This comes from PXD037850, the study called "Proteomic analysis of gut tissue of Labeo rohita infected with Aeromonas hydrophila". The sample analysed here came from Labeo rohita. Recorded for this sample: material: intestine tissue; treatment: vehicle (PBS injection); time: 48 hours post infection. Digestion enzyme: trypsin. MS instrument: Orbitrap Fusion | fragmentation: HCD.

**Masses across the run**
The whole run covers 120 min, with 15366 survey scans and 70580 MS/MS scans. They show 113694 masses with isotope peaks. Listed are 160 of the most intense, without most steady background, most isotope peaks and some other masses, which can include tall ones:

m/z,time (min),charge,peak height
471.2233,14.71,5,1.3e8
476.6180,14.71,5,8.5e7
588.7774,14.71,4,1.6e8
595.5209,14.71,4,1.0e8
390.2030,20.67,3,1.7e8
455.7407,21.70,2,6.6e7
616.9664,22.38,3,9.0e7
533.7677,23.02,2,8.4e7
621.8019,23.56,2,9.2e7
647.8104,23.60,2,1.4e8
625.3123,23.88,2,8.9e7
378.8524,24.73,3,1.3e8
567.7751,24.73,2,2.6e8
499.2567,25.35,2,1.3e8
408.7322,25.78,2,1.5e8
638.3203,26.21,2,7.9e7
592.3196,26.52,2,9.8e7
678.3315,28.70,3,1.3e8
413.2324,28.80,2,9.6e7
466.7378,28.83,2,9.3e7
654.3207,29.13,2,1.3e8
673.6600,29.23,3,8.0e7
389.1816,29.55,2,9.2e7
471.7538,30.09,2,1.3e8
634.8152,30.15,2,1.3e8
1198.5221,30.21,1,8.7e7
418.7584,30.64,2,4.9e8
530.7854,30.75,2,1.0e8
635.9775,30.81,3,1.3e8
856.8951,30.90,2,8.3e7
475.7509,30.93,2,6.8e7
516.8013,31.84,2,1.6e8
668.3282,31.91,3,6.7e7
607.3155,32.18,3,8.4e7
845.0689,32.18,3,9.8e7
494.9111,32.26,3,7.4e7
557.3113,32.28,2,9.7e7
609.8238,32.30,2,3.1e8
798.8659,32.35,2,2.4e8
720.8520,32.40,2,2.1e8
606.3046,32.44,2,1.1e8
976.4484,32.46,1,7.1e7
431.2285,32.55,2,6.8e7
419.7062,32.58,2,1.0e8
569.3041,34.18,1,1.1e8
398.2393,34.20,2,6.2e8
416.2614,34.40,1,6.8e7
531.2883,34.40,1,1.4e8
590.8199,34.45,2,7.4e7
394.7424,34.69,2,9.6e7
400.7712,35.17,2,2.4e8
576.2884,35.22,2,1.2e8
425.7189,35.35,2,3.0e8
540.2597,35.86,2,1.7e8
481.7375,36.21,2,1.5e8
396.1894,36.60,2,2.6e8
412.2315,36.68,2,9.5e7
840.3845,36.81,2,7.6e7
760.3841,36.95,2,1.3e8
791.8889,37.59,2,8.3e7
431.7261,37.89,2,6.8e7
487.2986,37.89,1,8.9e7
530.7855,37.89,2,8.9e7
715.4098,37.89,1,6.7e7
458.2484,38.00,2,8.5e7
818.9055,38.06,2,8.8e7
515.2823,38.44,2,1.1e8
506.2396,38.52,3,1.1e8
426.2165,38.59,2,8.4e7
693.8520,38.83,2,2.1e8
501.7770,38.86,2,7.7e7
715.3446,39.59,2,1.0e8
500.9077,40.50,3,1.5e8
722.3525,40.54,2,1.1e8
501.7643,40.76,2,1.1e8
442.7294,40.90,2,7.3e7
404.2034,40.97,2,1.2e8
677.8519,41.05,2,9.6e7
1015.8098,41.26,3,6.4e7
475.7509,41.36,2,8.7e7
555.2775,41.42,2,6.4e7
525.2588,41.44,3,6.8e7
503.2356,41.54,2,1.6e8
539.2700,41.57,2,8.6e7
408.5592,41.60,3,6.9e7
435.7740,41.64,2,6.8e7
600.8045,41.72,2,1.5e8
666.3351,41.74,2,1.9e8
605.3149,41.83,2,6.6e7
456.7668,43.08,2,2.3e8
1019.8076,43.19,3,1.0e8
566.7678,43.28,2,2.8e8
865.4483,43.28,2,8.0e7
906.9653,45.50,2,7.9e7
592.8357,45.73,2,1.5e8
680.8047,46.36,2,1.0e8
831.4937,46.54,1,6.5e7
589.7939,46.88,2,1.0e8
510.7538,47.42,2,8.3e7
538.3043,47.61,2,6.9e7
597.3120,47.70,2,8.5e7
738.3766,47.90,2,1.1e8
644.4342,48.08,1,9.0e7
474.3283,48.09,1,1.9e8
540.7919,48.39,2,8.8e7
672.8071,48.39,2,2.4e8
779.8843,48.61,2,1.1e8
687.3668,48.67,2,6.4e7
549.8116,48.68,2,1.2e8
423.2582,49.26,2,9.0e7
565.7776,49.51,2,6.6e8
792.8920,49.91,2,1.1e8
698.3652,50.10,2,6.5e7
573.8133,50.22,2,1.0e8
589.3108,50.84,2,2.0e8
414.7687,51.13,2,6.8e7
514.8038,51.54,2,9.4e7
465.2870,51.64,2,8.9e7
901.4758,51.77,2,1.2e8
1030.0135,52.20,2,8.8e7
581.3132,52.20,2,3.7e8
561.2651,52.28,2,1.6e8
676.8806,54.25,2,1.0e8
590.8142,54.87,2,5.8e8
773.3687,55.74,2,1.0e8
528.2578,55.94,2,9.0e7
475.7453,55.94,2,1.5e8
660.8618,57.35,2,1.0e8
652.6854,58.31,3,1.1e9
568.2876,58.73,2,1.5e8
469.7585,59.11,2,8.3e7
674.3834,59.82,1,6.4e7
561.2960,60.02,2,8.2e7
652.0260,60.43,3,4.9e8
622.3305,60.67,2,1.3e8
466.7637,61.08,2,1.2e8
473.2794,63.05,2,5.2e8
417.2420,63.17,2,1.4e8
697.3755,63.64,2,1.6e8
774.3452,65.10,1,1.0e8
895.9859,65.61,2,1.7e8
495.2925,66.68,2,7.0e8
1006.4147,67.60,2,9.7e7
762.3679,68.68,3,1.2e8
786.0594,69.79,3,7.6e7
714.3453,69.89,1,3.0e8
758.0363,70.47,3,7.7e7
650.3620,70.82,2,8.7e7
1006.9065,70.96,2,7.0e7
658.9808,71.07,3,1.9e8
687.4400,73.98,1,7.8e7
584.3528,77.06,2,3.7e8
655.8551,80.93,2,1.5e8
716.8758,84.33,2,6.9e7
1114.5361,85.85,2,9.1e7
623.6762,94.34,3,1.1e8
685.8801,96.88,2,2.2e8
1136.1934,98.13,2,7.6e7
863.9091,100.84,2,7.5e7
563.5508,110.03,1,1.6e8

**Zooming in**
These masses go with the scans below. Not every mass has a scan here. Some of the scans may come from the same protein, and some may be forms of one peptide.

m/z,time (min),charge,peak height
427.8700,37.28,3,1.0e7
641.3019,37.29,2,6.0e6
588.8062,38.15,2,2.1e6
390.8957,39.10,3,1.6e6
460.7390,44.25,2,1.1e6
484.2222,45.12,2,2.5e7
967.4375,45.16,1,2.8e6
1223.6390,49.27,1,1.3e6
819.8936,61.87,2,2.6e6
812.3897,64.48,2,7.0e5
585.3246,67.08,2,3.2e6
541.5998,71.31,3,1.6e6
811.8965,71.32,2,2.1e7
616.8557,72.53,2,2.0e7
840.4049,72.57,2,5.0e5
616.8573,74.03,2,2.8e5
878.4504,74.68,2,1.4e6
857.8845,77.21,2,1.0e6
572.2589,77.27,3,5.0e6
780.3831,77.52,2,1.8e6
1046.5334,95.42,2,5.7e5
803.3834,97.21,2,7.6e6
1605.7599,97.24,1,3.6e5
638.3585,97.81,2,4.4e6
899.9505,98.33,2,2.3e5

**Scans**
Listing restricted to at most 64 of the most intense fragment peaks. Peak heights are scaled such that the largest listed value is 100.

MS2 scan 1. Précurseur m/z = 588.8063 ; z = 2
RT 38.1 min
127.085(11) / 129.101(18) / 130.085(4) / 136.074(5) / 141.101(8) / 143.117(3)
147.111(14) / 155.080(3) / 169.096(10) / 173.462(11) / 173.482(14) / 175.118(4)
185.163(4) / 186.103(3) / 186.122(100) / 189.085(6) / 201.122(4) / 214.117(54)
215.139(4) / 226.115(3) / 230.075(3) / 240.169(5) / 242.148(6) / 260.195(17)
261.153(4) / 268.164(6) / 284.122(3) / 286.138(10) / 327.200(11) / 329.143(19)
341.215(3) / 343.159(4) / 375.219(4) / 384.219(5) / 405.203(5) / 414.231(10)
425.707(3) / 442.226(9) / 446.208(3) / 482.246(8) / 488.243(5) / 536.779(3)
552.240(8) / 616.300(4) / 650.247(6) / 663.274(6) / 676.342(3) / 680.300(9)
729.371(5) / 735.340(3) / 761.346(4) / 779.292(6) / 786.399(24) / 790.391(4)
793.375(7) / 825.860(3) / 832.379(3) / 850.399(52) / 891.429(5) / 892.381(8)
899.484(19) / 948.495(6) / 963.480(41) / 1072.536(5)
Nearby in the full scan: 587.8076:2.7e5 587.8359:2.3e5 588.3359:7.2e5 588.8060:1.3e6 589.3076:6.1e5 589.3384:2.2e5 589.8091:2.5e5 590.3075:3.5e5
Best match: NVIGLQM[Oxidation]GSNK, probability 99%
From: Transgelin (ROHU_028681, A0A498M4Q9)
What each peak is:
* 129.101 = y1-H2O
* 130.085 = y1-NH3
* 147.111 = y1
* 186.122 = a2
* 214.117 = b2
* 242.148 = internal-LQ
* 261.153 = y2
* 327.200 = b3
* 384.219 = b4
* 405.203 = y4
* 425.707 = y8++
* 482.246 = y9++
* 488.243 = y5-CH4SO
* 552.240 = y5
* 616.300 = y6-CH4SO
* 663.274 = y6-NH3
* 680.300 = y6
* 786.399 = y8-CH4SO
* 793.375 = y7
* 850.399 = y8
* 899.484 = y9-CH4SO
* 963.480 = y9

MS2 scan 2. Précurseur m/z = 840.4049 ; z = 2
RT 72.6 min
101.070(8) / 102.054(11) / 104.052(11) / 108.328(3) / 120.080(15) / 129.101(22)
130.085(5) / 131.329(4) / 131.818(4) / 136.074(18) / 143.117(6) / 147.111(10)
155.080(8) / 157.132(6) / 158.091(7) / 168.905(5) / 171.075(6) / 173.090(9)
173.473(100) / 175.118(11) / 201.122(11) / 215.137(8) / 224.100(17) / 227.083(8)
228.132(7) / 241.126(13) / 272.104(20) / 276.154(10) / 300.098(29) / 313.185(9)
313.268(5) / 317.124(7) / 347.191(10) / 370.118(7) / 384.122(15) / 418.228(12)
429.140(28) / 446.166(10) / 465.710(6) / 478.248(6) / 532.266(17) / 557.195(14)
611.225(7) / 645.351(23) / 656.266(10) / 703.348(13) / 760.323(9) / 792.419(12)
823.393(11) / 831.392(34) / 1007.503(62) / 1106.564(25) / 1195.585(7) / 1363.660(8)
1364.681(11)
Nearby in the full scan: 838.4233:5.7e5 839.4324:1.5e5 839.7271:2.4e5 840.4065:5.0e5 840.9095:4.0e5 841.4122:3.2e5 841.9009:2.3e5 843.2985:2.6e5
Best match: QM[Carbamidomethyl]EQVSQFLNAAEK, probability 45%; or [Carbamidomethyl]-QMEQVSQFLNAAEK, probability 20%
From: Transgelin (ROHU_028681, A0A498M4Q9), if the peptide is right
What each peak is (top candidate):
* 101.070 = a1
* 102.054 = imm(E)
* 104.052 = imm(M)
* 120.080 = imm(F)
* 129.101 = y1-H2O
* 130.085 = y1-NH3
* 147.111 = y1
* 228.132 = internal-QV
* 276.154 = y2
* 300.098 = b2-NH3
* 317.124 = b2
* 347.191 = y3
* 418.228 = y4
* 429.140 = b3-NH3
* 446.166 = b3
* 532.266 = y5
* 557.195 = b4-NH3
* 645.351 = y6
* 656.266 = b5-NH3
* 760.323 = b6
* 792.419 = y7
* 831.392 = p-H2O++
* 1007.503 = y9
* 1106.564 = y10
* 1363.660 = y12

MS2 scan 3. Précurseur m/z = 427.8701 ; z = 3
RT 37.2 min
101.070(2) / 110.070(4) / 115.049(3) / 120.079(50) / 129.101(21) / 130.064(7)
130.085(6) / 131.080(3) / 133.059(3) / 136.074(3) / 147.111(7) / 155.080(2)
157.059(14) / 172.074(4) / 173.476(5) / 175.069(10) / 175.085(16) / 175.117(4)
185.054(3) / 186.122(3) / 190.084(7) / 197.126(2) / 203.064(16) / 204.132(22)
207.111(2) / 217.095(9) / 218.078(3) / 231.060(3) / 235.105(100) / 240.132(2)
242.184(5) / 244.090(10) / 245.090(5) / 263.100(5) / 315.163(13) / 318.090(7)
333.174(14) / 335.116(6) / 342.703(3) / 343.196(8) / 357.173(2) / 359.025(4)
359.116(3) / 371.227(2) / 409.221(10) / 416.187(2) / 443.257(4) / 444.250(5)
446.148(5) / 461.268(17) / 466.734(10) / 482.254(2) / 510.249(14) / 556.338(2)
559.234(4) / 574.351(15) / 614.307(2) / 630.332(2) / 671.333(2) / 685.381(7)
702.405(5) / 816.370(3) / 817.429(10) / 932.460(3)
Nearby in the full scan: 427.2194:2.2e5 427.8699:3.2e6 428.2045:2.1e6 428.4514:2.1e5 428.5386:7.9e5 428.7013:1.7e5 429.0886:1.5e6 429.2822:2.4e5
Best match: DFSDDQLKEGK, probability 99%
From: Transgelin (ROHU_028681, A0A498M4Q9)
What each peak is:
* 101.070 = imm(Q)
* 120.079 = imm(F)
* 129.101 = y1-H2O
* 130.085 = y1-NH3
* 147.111 = y1
* 175.069 = internal-SD-CO
* 185.054 = internal-SD-H2O
* 186.122 = y2-H2O
* 203.064 = internal-SD
* 204.132 = y2
* 231.060 = internal-DD
* 235.105 = a2
* 242.184 = internal-LK
* 244.090 = internal-DQ
* 245.090 = b2-H2O
* 263.100 = b2
* 315.163 = y3-H2O
* 318.090 = internal-SDD
* 333.174 = y3
* 342.703 = y6-H2O++
* 343.196 = y6-NH3++
* 357.173 = internal-DQL
* 359.116 = internal-DDQ
* 371.227 = internal-LKE
* 409.221 = y7++
* 443.257 = y4-H2O
* 446.148 = internal-SDDQ
* 461.268 = y4
* 466.734 = y8++
* 510.249 = y9++
* 556.338 = y5-H2O
* 559.234 = b10-H2O++
* 574.351 = y5
* 685.381 = y6-NH3
* 702.405 = y6
* 817.429 = y7
* 932.460 = y8

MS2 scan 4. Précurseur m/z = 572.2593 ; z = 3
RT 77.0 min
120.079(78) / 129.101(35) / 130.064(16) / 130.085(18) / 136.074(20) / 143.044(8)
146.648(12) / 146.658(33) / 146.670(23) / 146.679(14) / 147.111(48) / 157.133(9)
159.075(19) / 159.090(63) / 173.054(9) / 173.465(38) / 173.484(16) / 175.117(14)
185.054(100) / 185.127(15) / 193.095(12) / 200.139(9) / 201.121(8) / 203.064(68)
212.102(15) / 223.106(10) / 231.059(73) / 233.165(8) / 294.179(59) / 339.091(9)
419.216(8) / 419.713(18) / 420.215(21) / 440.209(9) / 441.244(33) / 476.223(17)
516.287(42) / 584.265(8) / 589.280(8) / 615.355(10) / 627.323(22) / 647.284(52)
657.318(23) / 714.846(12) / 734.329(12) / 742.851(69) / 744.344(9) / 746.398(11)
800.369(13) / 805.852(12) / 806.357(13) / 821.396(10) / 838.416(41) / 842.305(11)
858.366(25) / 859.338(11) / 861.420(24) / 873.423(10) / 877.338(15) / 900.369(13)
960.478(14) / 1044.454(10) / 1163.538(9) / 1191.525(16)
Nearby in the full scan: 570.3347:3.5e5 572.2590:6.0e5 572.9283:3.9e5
Best match: DDGNFRGDPNWFFK, probability 99%
From: Transgelin (ROHU_028681, A0A498M4Q9)
What each peak is:
* 120.079 = imm(F)
* 129.101 = y1-H2O
* 130.085 = y1-NH3
* 147.111 = y1
* 159.090 = imm(W)
* 173.054 = internal-DG
* 203.064 = a2
* 212.102 = internal-PN
* 231.059 = b2
* 294.179 = y2
* 419.713 = y6++
* 441.244 = y3
* 476.223 = internal-FRGD
* 627.323 = y4
* 657.318 = y10++
* 742.851 = y12++
* 800.369 = y13++
* 821.396 = y6-NH3
* 838.416 = y6
* 877.338 = b8

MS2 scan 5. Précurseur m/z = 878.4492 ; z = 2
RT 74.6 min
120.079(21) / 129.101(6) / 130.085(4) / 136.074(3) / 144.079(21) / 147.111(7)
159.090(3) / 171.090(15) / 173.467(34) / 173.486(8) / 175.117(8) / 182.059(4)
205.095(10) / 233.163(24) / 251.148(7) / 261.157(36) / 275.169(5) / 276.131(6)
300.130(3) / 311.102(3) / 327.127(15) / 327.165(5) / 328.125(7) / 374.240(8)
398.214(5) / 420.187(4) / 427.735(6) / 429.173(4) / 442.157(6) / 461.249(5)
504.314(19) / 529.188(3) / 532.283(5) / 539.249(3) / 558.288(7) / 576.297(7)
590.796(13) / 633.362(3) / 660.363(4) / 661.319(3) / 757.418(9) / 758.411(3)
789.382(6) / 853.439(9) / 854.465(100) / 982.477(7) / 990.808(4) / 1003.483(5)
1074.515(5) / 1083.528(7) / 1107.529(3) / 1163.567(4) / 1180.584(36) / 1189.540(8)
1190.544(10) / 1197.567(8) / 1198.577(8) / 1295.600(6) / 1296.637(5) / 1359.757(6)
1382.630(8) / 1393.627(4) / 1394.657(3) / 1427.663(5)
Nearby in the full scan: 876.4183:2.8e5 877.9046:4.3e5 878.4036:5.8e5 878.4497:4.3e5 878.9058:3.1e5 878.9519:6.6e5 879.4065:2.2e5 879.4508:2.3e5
Best match: FLLSDPNDPPGSEVIR, probability 99%
From: arylesterase (ROHU_030826, A0A498LP95)
What each peak is:
* 120.079 = imm(F)
* 175.117 = y1
* 233.163 = a2
* 261.157 = b2
* 327.127 = internal-DPN
* 374.240 = b3
* 427.735 = y8++
* 558.288 = b5-H2O
* 576.297 = b5
* 590.796 = y11++
* 660.363 = y6
* 757.418 = y7
* 854.465 = y8
* 1083.528 = y10
* 1163.567 = y11-NH3
* 1180.584 = y11
* 1295.600 = y12
* 1382.630 = y13

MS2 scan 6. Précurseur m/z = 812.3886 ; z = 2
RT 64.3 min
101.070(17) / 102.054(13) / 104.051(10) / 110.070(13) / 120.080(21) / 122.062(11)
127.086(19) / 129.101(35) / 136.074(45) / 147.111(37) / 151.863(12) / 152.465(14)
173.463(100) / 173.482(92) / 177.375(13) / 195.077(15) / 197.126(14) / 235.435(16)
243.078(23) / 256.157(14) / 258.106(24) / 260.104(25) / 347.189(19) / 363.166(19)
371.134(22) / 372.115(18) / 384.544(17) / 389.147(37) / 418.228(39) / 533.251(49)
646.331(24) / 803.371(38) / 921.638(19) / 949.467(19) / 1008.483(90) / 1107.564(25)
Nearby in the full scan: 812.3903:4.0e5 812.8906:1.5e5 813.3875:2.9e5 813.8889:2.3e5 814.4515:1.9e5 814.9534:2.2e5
Best match: QMEQVSQFLN[Deamidated]AAEK, probability 99%
From: Transgelin (ROHU_028681, A0A498M4Q9)
What each peak is:
* 101.070 = a1
* 102.054 = imm(E)
* 104.051 = imm(M)
* 120.080 = imm(F)
* 129.101 = y1-H2O
* 147.111 = y1
* 243.078 = b2-NH3
* 258.106 = internal-EQ
* 260.104 = b2
* 347.189 = y3
* 371.134 = b3-H2O
* 372.115 = b3-NH3
* 389.147 = b3
* 418.228 = y4
* 533.251 = y5
* 646.331 = y6
* 803.371 = p-H2O++
* 1008.483 = y9
* 1107.564 = y10

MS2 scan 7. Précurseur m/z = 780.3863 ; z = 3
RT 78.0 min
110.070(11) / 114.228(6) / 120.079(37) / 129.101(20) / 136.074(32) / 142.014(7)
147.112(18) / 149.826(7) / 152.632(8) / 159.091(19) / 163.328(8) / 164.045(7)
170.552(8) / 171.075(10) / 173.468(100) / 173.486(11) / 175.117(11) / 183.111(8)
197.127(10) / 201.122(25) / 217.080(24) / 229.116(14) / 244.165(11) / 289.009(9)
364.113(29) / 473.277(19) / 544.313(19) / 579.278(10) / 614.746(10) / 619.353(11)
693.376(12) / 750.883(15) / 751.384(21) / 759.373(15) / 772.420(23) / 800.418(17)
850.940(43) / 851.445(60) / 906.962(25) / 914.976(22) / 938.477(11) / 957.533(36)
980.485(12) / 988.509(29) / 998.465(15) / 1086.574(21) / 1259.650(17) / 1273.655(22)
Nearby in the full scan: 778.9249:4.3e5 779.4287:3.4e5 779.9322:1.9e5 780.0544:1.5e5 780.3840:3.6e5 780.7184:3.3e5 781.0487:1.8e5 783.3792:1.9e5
Best match: TDM[Oxidation]FQTVDLWEGKDLAAVQR, probability 99%
From: Transgelin (ROHU_028681, A0A498M4Q9)
What each peak is:
* 120.079 = imm(F)
* 159.091 = imm(W)
* 175.117 = y1
* 183.111 = internal-TV-H2O
* 201.122 = internal-TV
* 217.080 = b2
* 229.116 = internal-DL
* 364.113 = b3
* 473.277 = y4
* 544.313 = y5
* 693.376 = y12++
* 750.883 = y13++
* 751.384 = y13++ iso1
* 772.420 = y7
* 800.418 = y14++
* 850.940 = y15++
* 851.445 = y15++ iso1
* 914.976 = y16++
* 957.533 = y9
* 988.509 = y17++
* 1086.574 = y10

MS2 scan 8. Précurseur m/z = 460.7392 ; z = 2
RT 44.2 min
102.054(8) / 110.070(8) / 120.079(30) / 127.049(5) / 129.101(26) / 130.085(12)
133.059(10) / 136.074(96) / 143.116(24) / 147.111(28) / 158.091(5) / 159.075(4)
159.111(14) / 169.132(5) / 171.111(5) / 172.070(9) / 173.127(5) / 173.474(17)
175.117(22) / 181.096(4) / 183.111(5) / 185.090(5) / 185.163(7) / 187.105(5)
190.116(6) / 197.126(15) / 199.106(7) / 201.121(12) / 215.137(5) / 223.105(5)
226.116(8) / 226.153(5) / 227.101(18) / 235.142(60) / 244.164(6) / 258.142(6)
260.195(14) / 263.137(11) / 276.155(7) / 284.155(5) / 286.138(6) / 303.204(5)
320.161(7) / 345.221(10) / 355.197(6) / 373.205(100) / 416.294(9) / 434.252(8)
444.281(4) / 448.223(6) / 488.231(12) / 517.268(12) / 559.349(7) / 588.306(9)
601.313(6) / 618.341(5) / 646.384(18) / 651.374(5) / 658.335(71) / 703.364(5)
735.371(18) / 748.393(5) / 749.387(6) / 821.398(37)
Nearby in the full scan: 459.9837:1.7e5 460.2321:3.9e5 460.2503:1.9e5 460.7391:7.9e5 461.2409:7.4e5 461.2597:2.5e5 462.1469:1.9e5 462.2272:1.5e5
Best match: VYGLDPEK, probability 99%
From: Serine hydroxymethyltransferase (ROHU_013507, A0A498L5W2)
What each peak is:
* 102.054 = imm(E)
* 129.101 = y1-H2O
* 130.085 = y1-NH3
* 136.074 = imm(Y)
* 143.116 = internal-GL-CO
* 147.111 = y1
* 171.111 = internal-GL
* 199.106 = internal-PE-CO
* 227.101 = internal-PE
* 235.142 = a2
* 258.142 = y2-H2O
* 263.137 = b2
* 276.155 = y2
* 286.138 = internal-GLD
* 320.161 = b3
* 355.197 = y3-H2O
* 373.205 = y3
* 488.231 = y4
* 601.313 = y5
* 658.335 = y6
* 821.398 = y7

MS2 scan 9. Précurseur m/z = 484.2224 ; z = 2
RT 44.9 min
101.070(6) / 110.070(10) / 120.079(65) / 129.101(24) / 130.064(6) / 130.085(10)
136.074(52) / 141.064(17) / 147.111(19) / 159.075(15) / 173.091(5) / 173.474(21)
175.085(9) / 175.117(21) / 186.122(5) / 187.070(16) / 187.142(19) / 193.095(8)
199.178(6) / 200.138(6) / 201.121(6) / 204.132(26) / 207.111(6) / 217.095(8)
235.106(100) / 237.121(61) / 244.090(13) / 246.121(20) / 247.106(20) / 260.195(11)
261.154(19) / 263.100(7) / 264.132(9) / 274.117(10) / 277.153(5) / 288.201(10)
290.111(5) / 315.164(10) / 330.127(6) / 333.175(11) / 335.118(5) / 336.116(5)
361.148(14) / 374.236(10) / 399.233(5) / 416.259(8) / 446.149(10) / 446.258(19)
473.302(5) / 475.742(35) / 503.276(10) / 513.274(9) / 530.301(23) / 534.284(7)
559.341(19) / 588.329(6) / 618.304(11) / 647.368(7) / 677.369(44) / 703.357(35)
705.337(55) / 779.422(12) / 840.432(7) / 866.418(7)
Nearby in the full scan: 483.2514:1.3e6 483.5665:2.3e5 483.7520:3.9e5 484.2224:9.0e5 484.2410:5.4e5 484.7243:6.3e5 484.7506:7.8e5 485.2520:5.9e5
Compared with scan 3, the neutral mass is about 314.16 Da lighter. Shared peaks include that scan's b2 and y1. Moved by the same mass: scan 3's y5 to 260.195 (y2 here), y7 to 503.276 (y4 here), y8 to 618.304 (y5 here).
Best match: DFSDDQLK, probability 99%
From: Transgelin (ROHU_028681, A0A498M4Q9)
What each peak is:
* 101.070 = imm(Q)
* 120.079 = imm(F)
* 129.101 = y1-H2O
* 130.085 = y1-NH3
* 147.111 = y1
* 235.106 = a2
* 260.195 = y2
* 263.100 = b2
* 446.149 = internal-SDDQ
* 503.276 = y4
* 618.304 = y5
* 705.337 = y6

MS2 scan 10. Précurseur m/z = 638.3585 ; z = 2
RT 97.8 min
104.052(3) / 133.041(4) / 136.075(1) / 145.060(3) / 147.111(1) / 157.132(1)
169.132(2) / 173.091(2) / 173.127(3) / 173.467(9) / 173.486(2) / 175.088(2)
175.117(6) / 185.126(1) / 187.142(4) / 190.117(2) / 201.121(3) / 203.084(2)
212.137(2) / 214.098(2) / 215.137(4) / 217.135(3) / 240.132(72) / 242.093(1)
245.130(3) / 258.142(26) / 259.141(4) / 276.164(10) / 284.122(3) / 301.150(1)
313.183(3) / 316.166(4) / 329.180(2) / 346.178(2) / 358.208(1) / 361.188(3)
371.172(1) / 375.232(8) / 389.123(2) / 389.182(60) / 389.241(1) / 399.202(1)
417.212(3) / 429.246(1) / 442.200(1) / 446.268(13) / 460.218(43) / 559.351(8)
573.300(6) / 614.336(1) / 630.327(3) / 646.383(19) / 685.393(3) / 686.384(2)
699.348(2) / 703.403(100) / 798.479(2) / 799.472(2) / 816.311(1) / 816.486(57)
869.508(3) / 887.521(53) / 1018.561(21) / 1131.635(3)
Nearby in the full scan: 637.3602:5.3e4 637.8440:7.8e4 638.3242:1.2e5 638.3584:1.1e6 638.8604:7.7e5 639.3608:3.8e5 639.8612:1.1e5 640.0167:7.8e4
Best match: [Carbamyl]-TLMALGSIAVTR, probability 90%
From: Transgelin (ROHU_028681, A0A498M4Q9)
What each peak is:
* 104.052 = imm(M)
* 145.060 = b1
* 157.132 = internal-AL-CO
* 173.127 = internal-SI-CO
* 175.088 = internal-MA-CO
* 175.117 = y1
* 185.126 = internal-AL
* 201.121 = internal-SI
* 203.084 = internal-MA
* 217.135 = internal-LM-CO
* 240.132 = b2-H2O
* 245.130 = internal-LM
* 258.142 = b2
* 276.164 = y2
* 316.166 = internal-LMA
* 329.180 = internal-ALGS
* 358.208 = y3-NH3
* 361.188 = a3
* 371.172 = b3-H2O
* 375.232 = y3
* 389.182 = b3
* 429.246 = y4-NH3
* 446.268 = y4
* 460.218 = b4
* 559.351 = y5
* 573.300 = b5
* 630.327 = b6
* 646.383 = y6
* 685.393 = y7-H2O
* 699.348 = b7-H2O
* 703.403 = y7
* 798.479 = y8-H2O
* 816.486 = y8
* 869.508 = y9-H2O
* 887.521 = y9
* 1018.561 = y10
* 1131.635 = y11

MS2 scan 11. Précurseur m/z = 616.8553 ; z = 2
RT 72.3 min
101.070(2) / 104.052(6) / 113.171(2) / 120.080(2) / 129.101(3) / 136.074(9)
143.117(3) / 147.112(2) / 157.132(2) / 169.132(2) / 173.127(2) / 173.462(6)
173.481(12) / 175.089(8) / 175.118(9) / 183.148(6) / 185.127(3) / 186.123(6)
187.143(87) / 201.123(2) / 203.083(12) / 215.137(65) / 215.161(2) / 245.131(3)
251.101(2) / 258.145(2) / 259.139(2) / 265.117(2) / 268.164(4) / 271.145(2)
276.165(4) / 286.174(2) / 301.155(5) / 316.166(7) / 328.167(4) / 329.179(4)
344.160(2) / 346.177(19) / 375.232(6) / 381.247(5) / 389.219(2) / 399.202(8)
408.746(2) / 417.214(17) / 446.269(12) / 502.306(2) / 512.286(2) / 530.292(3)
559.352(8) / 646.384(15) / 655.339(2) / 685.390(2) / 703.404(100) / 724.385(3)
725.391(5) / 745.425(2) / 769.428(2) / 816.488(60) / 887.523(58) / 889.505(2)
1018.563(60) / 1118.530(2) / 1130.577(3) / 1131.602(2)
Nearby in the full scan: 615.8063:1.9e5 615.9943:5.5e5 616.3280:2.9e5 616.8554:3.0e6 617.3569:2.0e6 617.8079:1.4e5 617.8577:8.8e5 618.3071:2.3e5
Against scan 10, this peptide measures about 43.01 Da lighter. Recurring here: that scan's y3, y4, y5, y6, y7, y8, y9 and y10. Moved by the same mass: scan 10's b2 to 215.137, b3 to 346.177, b4 to 417.214, b5 to 530.292.
Best match: TLMALGSIAVTR, probability 99%
From: Transgelin (ROHU_028681, A0A498M4Q9)
What each peak is:
* 104.052 = imm(M)
* 157.132 = internal-AL-CO
* 173.127 = internal-SI-CO
* 175.089 = internal-MA-CO
* 175.118 = y1
* 185.127 = internal-AL
* 187.143 = a2
* 201.123 = internal-SI
* 203.083 = internal-MA
* 215.137 = b2
* 245.131 = internal-LM
* 258.145 = internal-LGS
* 259.139 = y2-NH3
* 276.165 = y2
* 316.166 = internal-LMA
* 328.167 = b3-H2O
* 329.179 = internal-ALGS
* 346.177 = b3
* 375.232 = y3
* 389.219 = a4
* 399.202 = b4-H2O
* 408.746 = y8++
* 417.214 = b4
* 446.269 = y4
* 502.306 = a5
* 512.286 = b5-H2O
* 530.292 = b5
* 559.352 = y5
* 646.384 = y6
* 685.390 = y7-H2O
* 703.404 = y7
* 769.428 = b8-H2O
* 816.488 = y8
* 887.523 = y9
* 1018.563 = y10

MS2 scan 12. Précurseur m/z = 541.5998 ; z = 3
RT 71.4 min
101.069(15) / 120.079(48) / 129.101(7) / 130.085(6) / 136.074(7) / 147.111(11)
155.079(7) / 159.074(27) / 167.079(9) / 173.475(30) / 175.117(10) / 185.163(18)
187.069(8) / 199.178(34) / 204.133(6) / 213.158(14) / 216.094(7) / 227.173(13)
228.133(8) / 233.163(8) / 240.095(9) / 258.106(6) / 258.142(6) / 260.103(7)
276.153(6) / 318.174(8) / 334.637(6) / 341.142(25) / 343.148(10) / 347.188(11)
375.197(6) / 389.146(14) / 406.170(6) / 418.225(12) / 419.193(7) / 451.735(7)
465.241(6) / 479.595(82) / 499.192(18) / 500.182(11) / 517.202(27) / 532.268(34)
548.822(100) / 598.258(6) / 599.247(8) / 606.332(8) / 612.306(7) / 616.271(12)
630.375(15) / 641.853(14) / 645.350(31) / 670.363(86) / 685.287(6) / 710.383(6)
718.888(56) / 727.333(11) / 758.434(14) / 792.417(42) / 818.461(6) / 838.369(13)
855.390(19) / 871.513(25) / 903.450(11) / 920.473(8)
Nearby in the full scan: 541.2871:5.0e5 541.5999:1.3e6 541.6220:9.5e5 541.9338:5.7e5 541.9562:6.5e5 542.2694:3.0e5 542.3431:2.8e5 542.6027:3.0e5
Relative to scan 6, this peptide measures about 0.99 Da lighter. Recurring here: scan 6's b2, b3, y1, y3 and y4. Moved by the same mass: scan 6's y5 to 532.268, y6 to 645.350.
Best match: QMEQVSQFLNAAEK, probability 99%
From: Transgelin (ROHU_028681, A0A498M4Q9)
What each peak is:
* 101.069 = a1
* 120.079 = imm(F)
* 129.101 = y1-H2O
* 130.085 = y1-NH3
* 147.111 = y1
* 258.142 = y2-H2O
* 260.103 = b2
* 276.153 = y2
* 347.188 = y3
* 375.197 = internal-FLN
* 389.146 = b3
* 418.225 = y4
* 451.735 = y8-H2O++
* 499.192 = b4-H2O
* 517.202 = b4
* 532.268 = y5
* 598.258 = b5-H2O
* 599.247 = b5-NH3
* 616.271 = b5
* 645.350 = y6
* 685.287 = b6-H2O
* 792.417 = y7
* 903.450 = y8-NH3
* 920.473 = y8

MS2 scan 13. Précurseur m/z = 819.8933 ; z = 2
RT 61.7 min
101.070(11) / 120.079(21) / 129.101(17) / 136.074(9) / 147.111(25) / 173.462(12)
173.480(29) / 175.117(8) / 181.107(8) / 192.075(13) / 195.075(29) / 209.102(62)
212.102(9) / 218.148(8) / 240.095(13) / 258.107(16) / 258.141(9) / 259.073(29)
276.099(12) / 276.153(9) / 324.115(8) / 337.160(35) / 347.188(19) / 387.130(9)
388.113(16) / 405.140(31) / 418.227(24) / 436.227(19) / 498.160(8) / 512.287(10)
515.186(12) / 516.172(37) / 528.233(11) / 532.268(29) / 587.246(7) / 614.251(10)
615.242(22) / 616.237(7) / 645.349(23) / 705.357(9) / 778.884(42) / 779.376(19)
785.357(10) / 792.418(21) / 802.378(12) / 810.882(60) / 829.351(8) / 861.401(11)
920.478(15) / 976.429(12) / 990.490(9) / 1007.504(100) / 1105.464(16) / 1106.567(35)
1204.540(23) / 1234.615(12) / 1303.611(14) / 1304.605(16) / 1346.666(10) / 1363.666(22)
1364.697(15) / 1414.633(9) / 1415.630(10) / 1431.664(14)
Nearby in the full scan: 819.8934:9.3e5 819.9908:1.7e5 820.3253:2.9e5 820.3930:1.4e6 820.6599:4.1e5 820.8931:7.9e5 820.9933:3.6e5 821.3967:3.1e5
Against scan 12, this peptide measures about 15.99 Da heavier. Recurring here: scan 12's y1, y2, y3, y4, y5, y6, y7 and y8. Shifted by that mass: scan 12's b2 to 276.099, b3 to 405.140.
Best match: QM[Oxidation]EQVSQFLNAAEK, probability 99%
From: Transgelin (ROHU_028681, A0A498M4Q9)
What each peak is:
* 101.070 = a1
* 120.079 = imm(F)
* 129.101 = y1-H2O
* 147.111 = y1
* 212.102 = b2-CH4SO
* 240.095 = internal-EQ-H2O
* 258.107 = internal-EQ
* 258.141 = y2-H2O
* 259.073 = b2-NH3
* 276.099 = b2
* 276.153 = y2
* 347.188 = y3
* 387.130 = b3-H2O
* 388.113 = b3-NH3
* 405.140 = b3
* 418.227 = y4
* 515.186 = b4-H2O
* 516.172 = b4-NH3
* 532.268 = y5
* 614.251 = b5-H2O
* 615.242 = b5-NH3
* 645.349 = y6
* 792.418 = y7
* 810.882 = p-H2O++
* 829.351 = b7-H2O
* 920.478 = y8
* 990.490 = y9-NH3
* 1007.504 = y9
* 1106.567 = y10
* 1363.666 = y12
Probable co-eluting peptide: AHQVVEDGYEFFAK/2 at m/z 820.39, with b2 209.102, y2 218.148, b3 337.160, b4 436.227, y7 861.401, y8 976.429, y10 1204.540, y11 1303.611, y12 1431.664

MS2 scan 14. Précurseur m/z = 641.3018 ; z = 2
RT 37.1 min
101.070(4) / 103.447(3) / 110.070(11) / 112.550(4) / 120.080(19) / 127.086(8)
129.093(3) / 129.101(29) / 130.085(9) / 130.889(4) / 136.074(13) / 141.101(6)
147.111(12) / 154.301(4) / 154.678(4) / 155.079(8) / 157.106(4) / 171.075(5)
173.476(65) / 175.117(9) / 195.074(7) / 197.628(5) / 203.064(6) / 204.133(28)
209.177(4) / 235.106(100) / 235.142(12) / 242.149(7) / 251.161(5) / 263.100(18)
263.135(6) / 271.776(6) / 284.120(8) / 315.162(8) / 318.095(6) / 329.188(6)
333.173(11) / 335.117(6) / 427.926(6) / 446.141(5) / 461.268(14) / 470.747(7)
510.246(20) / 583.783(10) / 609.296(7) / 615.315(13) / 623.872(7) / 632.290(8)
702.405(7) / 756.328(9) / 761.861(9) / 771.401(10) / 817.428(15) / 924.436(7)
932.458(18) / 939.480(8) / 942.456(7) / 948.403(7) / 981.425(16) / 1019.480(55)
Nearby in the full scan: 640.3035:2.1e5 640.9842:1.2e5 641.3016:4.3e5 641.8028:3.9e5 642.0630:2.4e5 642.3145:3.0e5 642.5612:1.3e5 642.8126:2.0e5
The same neutral mass as scan 3, in a different charge state and at about the same time. The peaks in common include that scan's y1, y2, y3, y4, y6, y7, y8 and y9++.
Best match: DFSDDQLKEGK, probability 99%
From: Transgelin (ROHU_028681, A0A498M4Q9)
What each peak is:
* 101.070 = imm(Q)
* 120.080 = imm(F)
* 129.101 = y1-H2O
* 130.085 = y1-NH3
* 147.111 = y1
* 203.064 = internal-SD
* 204.133 = y2
* 235.106 = a2
* 242.149 = internal-QL
* 263.100 = b2
* 315.162 = y3-H2O
* 333.173 = y3
* 461.268 = y4
* 510.246 = y9++
* 583.783 = y10++
* 632.290 = p-H2O++
* 702.405 = y6
* 817.428 = y7
* 932.458 = y8
* 1019.480 = y9

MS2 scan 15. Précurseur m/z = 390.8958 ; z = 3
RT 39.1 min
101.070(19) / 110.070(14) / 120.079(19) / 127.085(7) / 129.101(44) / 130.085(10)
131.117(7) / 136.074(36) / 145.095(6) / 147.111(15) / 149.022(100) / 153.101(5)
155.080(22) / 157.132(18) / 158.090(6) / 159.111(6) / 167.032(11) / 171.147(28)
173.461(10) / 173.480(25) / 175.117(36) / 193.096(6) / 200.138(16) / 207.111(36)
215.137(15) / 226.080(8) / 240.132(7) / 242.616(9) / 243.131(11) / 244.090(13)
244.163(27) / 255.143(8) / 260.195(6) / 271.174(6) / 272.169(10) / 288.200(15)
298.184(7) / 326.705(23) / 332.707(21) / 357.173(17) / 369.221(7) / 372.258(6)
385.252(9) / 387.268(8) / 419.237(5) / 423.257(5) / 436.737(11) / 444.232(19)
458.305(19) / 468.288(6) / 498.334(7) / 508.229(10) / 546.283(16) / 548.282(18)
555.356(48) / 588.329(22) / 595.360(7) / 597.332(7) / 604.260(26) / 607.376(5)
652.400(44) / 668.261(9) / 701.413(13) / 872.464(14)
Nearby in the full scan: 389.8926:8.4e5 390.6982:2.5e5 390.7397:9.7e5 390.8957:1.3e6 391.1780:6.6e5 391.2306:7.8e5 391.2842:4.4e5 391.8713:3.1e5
Best match: IENILSEKPK, probability 90%
From: arylesterase (ROHU_030826, A0A498LP95)
What each peak is:
* 129.101 = y1-H2O
* 130.085 = y1-NH3
* 147.111 = y1
* 215.137 = a2
* 243.131 = b2
* 244.163 = y2
* 272.169 = y7+++
* 357.173 = b3
* 372.258 = y3
* 588.329 = y5
* 701.413 = y6

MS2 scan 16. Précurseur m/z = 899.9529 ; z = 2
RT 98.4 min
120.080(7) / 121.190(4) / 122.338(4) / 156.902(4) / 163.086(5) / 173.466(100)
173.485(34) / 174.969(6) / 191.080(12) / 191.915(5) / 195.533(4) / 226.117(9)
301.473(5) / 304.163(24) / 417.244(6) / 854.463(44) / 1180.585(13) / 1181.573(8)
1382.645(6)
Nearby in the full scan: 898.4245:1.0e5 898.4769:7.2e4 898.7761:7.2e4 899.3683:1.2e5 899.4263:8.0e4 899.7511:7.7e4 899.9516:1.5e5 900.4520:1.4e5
Best match: [Carbamyl]-FLLSDPNDPPGSEVIR, probability 40%
From: arylesterase (ROHU_030826, A0A498LP95), if the peptide is right
What each peak is:
* 120.080 = imm(F)
* 163.086 = a1
* 191.080 = b1
* 304.163 = b2
* 417.244 = b3
* 854.463 = y8
* 1180.585 = y11
* 1382.645 = y13

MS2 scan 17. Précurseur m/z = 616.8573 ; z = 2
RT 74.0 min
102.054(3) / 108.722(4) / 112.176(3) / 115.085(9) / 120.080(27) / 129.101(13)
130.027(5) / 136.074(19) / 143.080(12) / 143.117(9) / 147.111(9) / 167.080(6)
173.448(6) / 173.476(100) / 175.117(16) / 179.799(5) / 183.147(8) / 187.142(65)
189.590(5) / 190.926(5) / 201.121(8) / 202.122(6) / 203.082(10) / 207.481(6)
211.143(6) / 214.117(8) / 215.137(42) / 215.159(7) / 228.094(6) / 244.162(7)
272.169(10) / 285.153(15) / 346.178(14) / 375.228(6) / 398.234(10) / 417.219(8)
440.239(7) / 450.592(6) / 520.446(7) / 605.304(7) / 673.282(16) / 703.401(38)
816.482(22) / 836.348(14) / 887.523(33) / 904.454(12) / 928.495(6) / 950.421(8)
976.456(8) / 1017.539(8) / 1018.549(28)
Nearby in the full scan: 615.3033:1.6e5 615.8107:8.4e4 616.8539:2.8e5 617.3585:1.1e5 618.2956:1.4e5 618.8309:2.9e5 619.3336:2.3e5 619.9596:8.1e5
The same precursor as scan 11, but 2 min later. The peaks in common include scan 11's b3, b4, y1, y3, y7, y8, y9 and y10.
Best match: TLMALGSIAVTR, probability 99%
From: Transgelin (ROHU_028681, A0A498M4Q9)
What each peak is:
* 175.117 = y1
* 187.142 = a2
* 215.137 = b2
* 346.178 = b3
* 375.228 = y3
* 417.219 = b4
* 703.401 = y7
* 816.482 = y8
* 887.523 = y9
* 1018.549 = y10

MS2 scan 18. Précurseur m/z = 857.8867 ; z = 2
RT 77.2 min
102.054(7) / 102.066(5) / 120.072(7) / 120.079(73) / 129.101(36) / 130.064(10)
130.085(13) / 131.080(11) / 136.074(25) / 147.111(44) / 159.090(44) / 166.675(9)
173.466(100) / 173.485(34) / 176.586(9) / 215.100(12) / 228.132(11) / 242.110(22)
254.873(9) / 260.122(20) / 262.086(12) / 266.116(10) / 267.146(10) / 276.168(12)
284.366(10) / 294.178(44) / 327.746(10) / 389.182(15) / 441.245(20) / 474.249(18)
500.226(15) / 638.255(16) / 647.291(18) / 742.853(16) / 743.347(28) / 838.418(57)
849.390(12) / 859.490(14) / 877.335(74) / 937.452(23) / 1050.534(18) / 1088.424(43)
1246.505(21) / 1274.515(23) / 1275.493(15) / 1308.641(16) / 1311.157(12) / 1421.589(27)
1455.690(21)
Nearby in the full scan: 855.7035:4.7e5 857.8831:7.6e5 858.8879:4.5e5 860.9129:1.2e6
Same neutral mass as scan 4, in a different charge state and at about the same time. Recurring here: that scan's b8, y1, y2, y3, y6 and y12++.
Best match: DDGNFRGDPNWFFK, probability 90%
From: Transgelin (ROHU_028681, A0A498M4Q9)
What each peak is:
* 120.079 = imm(F)
* 129.101 = y1-H2O
* 130.085 = y1-NH3
* 147.111 = y1
* 159.090 = imm(W)
* 276.168 = y2-H2O
* 294.178 = y2
* 441.245 = y3
* 742.853 = y12++
* 838.418 = y6
* 877.335 = b8
* 1088.424 = b10
* 1246.505 = a11
* 1274.515 = b11
* 1421.589 = b12

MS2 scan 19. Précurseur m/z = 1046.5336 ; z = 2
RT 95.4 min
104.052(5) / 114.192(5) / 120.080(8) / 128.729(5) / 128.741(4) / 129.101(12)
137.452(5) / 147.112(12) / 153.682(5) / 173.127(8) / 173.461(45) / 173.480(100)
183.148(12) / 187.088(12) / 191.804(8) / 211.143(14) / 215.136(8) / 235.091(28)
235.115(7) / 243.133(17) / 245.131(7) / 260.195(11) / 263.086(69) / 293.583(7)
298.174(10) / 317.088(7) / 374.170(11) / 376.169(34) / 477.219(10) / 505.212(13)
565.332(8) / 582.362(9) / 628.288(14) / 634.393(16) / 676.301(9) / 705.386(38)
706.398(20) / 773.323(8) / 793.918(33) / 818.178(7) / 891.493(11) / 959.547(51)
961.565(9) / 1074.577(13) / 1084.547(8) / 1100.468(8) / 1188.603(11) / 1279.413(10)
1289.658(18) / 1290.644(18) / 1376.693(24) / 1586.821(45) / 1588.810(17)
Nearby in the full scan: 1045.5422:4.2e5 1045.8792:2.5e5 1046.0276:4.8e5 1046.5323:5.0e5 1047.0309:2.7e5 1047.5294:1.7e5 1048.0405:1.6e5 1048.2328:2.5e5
Best match: MMLEPLSTNDPEVFNIIK via the M+1 peak, probability 99%
From: Serine hydroxymethyltransferase (ROHU_013507, A0A498L5W2)
What each peak is:
* 104.052 = imm(M)
* 120.080 = imm(F)
* 129.101 = y1-H2O
* 147.112 = y1
* 183.148 = internal-PL-CO
* 211.143 = internal-PL
* 215.136 = internal-LE-CO
* 235.091 = a2
* 243.133 = internal-LE
* 245.131 = internal-ML
* 260.195 = y2
* 263.086 = b2
* 298.174 = internal-PLS
* 374.170 = internal-MLE
* 376.169 = b3
* 477.219 = a4
* 505.212 = b4
* 628.288 = internal-PLSTND
* 634.393 = y5
* 793.918 = y14++
* 959.547 = y8
* 1074.577 = y9
* 1289.658 = y11
* 1376.693 = y12
* 1586.821 = y14

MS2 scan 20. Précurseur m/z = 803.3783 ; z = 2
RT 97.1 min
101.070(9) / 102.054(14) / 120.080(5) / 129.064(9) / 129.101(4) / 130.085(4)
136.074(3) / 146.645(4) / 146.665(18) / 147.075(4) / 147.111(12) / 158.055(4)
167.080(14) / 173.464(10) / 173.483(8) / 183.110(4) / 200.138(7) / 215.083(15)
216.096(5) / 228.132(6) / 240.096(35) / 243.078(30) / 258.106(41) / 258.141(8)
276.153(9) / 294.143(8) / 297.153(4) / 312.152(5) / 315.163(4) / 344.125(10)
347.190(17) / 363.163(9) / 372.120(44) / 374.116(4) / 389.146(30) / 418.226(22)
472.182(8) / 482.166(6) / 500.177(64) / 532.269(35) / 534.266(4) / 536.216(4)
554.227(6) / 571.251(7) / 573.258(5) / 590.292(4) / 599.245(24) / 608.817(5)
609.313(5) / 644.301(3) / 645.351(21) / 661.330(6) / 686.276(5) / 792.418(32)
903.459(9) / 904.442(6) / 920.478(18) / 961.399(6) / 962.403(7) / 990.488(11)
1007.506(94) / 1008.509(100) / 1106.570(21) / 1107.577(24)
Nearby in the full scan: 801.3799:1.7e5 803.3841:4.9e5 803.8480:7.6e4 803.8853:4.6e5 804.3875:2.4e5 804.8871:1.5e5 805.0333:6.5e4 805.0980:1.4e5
Compared with scan 12, the neutral mass is about 17.04 Da lighter. Recurring here: that scan's y1, y2, y3, y4, y5, y6, y7 and y8. Moved by the same mass: that scan's b3 to 372.120, b4 to 500.177, b5 to 599.245.
Best match: [Gln->pyro-Glu]-QMEQVSQFLNAAEK, probability 90%
From: Transgelin (ROHU_028681, A0A498M4Q9)
What each peak is:
* 101.070 = imm(Q)
* 102.054 = imm(E)
* 120.080 = imm(F)
* 129.101 = y1-H2O
* 130.085 = y1-NH3
* 147.111 = y1
* 200.138 = internal-QV-CO
* 215.083 = a2
* 216.096 = internal-SQ
* 228.132 = internal-QV
* 240.096 = internal-EQ-H2O
* 243.078 = b2
* 258.106 = internal-EQ
* 258.141 = y2-H2O
* 276.153 = y2
* 297.153 = internal-QVS-H2O
* 315.163 = internal-QVS
* 344.125 = a3
* 347.190 = y3
* 363.163 = internal-SQF
* 372.120 = b3
* 389.146 = internal-MEQ
* 418.226 = y4
* 472.182 = a4
* 482.166 = b4-H2O
* 500.177 = b4
* 532.269 = y5
* 571.251 = a5
* 599.245 = b5
* 608.817 = y11-H2O++
* 609.313 = y11-NH3++
* 645.351 = y6
* 686.276 = b6
* 792.418 = y7
* 920.478 = y8
* 961.399 = b8
* 962.403 = b8 iso1
* 990.488 = y9-NH3
* 1007.506 = y9
* 1008.509 = y9 iso1
* 1106.570 = y10
* 1107.577 = y10 iso1

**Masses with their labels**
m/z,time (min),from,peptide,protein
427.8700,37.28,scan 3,DFSDDQLKEGK,Transgelin (A0A498M4Q9)
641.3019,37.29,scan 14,DFSDDQLKEGK,Transgelin (A0A498M4Q9)
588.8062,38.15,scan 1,NVIGLQM[Oxidation]GSNK,Transgelin (A0A498M4Q9)
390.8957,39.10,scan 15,IENILSEKPK,arylesterase (A0A498LP95)
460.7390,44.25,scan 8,VYGLDPEK,Serine hydroxymethyltransferase (A0A498L5W2)
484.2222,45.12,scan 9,DFSDDQLK,Transgelin (A0A498M4Q9)
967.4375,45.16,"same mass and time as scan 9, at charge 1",DFSDDQLK,Transgelin (A0A498M4Q9)
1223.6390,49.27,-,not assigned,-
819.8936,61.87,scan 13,QM[Oxidation]EQVSQFLNAAEK,Transgelin (A0A498M4Q9)
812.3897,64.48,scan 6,QMEQVSQFLN[Deamidated]AAEK,Transgelin (A0A498M4Q9)
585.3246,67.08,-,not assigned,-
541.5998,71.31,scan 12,QMEQVSQFLNAAEK,Transgelin (A0A498M4Q9)
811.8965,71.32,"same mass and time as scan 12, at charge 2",QMEQVSQFLNAAEK,Transgelin (A0A498M4Q9)
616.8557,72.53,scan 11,TLMALGSIAVTR,Transgelin (A0A498M4Q9)
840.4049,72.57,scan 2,QM[Carbamidomethyl]EQVSQFLNAAEK (only a guess),"Transgelin (A0A498M4Q9), if the peptide is right"
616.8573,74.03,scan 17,TLMALGSIAVTR,Transgelin (A0A498M4Q9)
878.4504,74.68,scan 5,FLLSDPNDPPGSEVIR,arylesterase (A0A498LP95)
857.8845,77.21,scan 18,DDGNFRGDPNWFFK,Transgelin (A0A498M4Q9)
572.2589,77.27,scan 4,DDGNFRGDPNWFFK,Transgelin (A0A498M4Q9)
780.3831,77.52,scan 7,TDM[Oxidation]FQTVDLWEGKDLAAVQR,Transgelin (A0A498M4Q9)
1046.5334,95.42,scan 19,MMLEPLSTNDPEVFNIIK via the M+1 peak,Serine hydroxymethyltransferase (A0A498L5W2)
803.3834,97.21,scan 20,[Gln->pyro-Glu]-QMEQVSQFLNAAEK,Transgelin (A0A498M4Q9)
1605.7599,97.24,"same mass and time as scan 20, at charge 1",[Gln->pyro-Glu]-QMEQVSQFLNAAEK,Transgelin (A0A498M4Q9)
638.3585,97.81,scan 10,[Carbamyl]-TLMALGSIAVTR,Transgelin (A0A498M4Q9)
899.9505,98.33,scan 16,[Carbamyl]-FLLSDPNDPPGSEVIR (only a guess),"arylesterase (A0A498LP95), if the peptide is right"

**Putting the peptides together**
- Scans 1, 3, 4, 6, 7, 9, 10, 11, 12, 13, 14, 17, 18 and 20: 7 peptides of Transgelin (ROHU_028681, A0A498M4Q9). These scans cover residues 269-282, 288-333 and 341-362 of its 381 residues. Scan 2 may belong here too.
- Scans 5 and 15: 2 peptides of arylesterase (ROHU_030826, A0A498LP95). These scans cover residues 441-466 of its 506 residues. Scan 16 may belong here too.
- Scans 8 and 19: 2 peptides of Serine hydroxymethyltransferase (ROHU_013507, A0A498L5W2). These scans cover residues 138-155 and 220-227 of its 601 residues.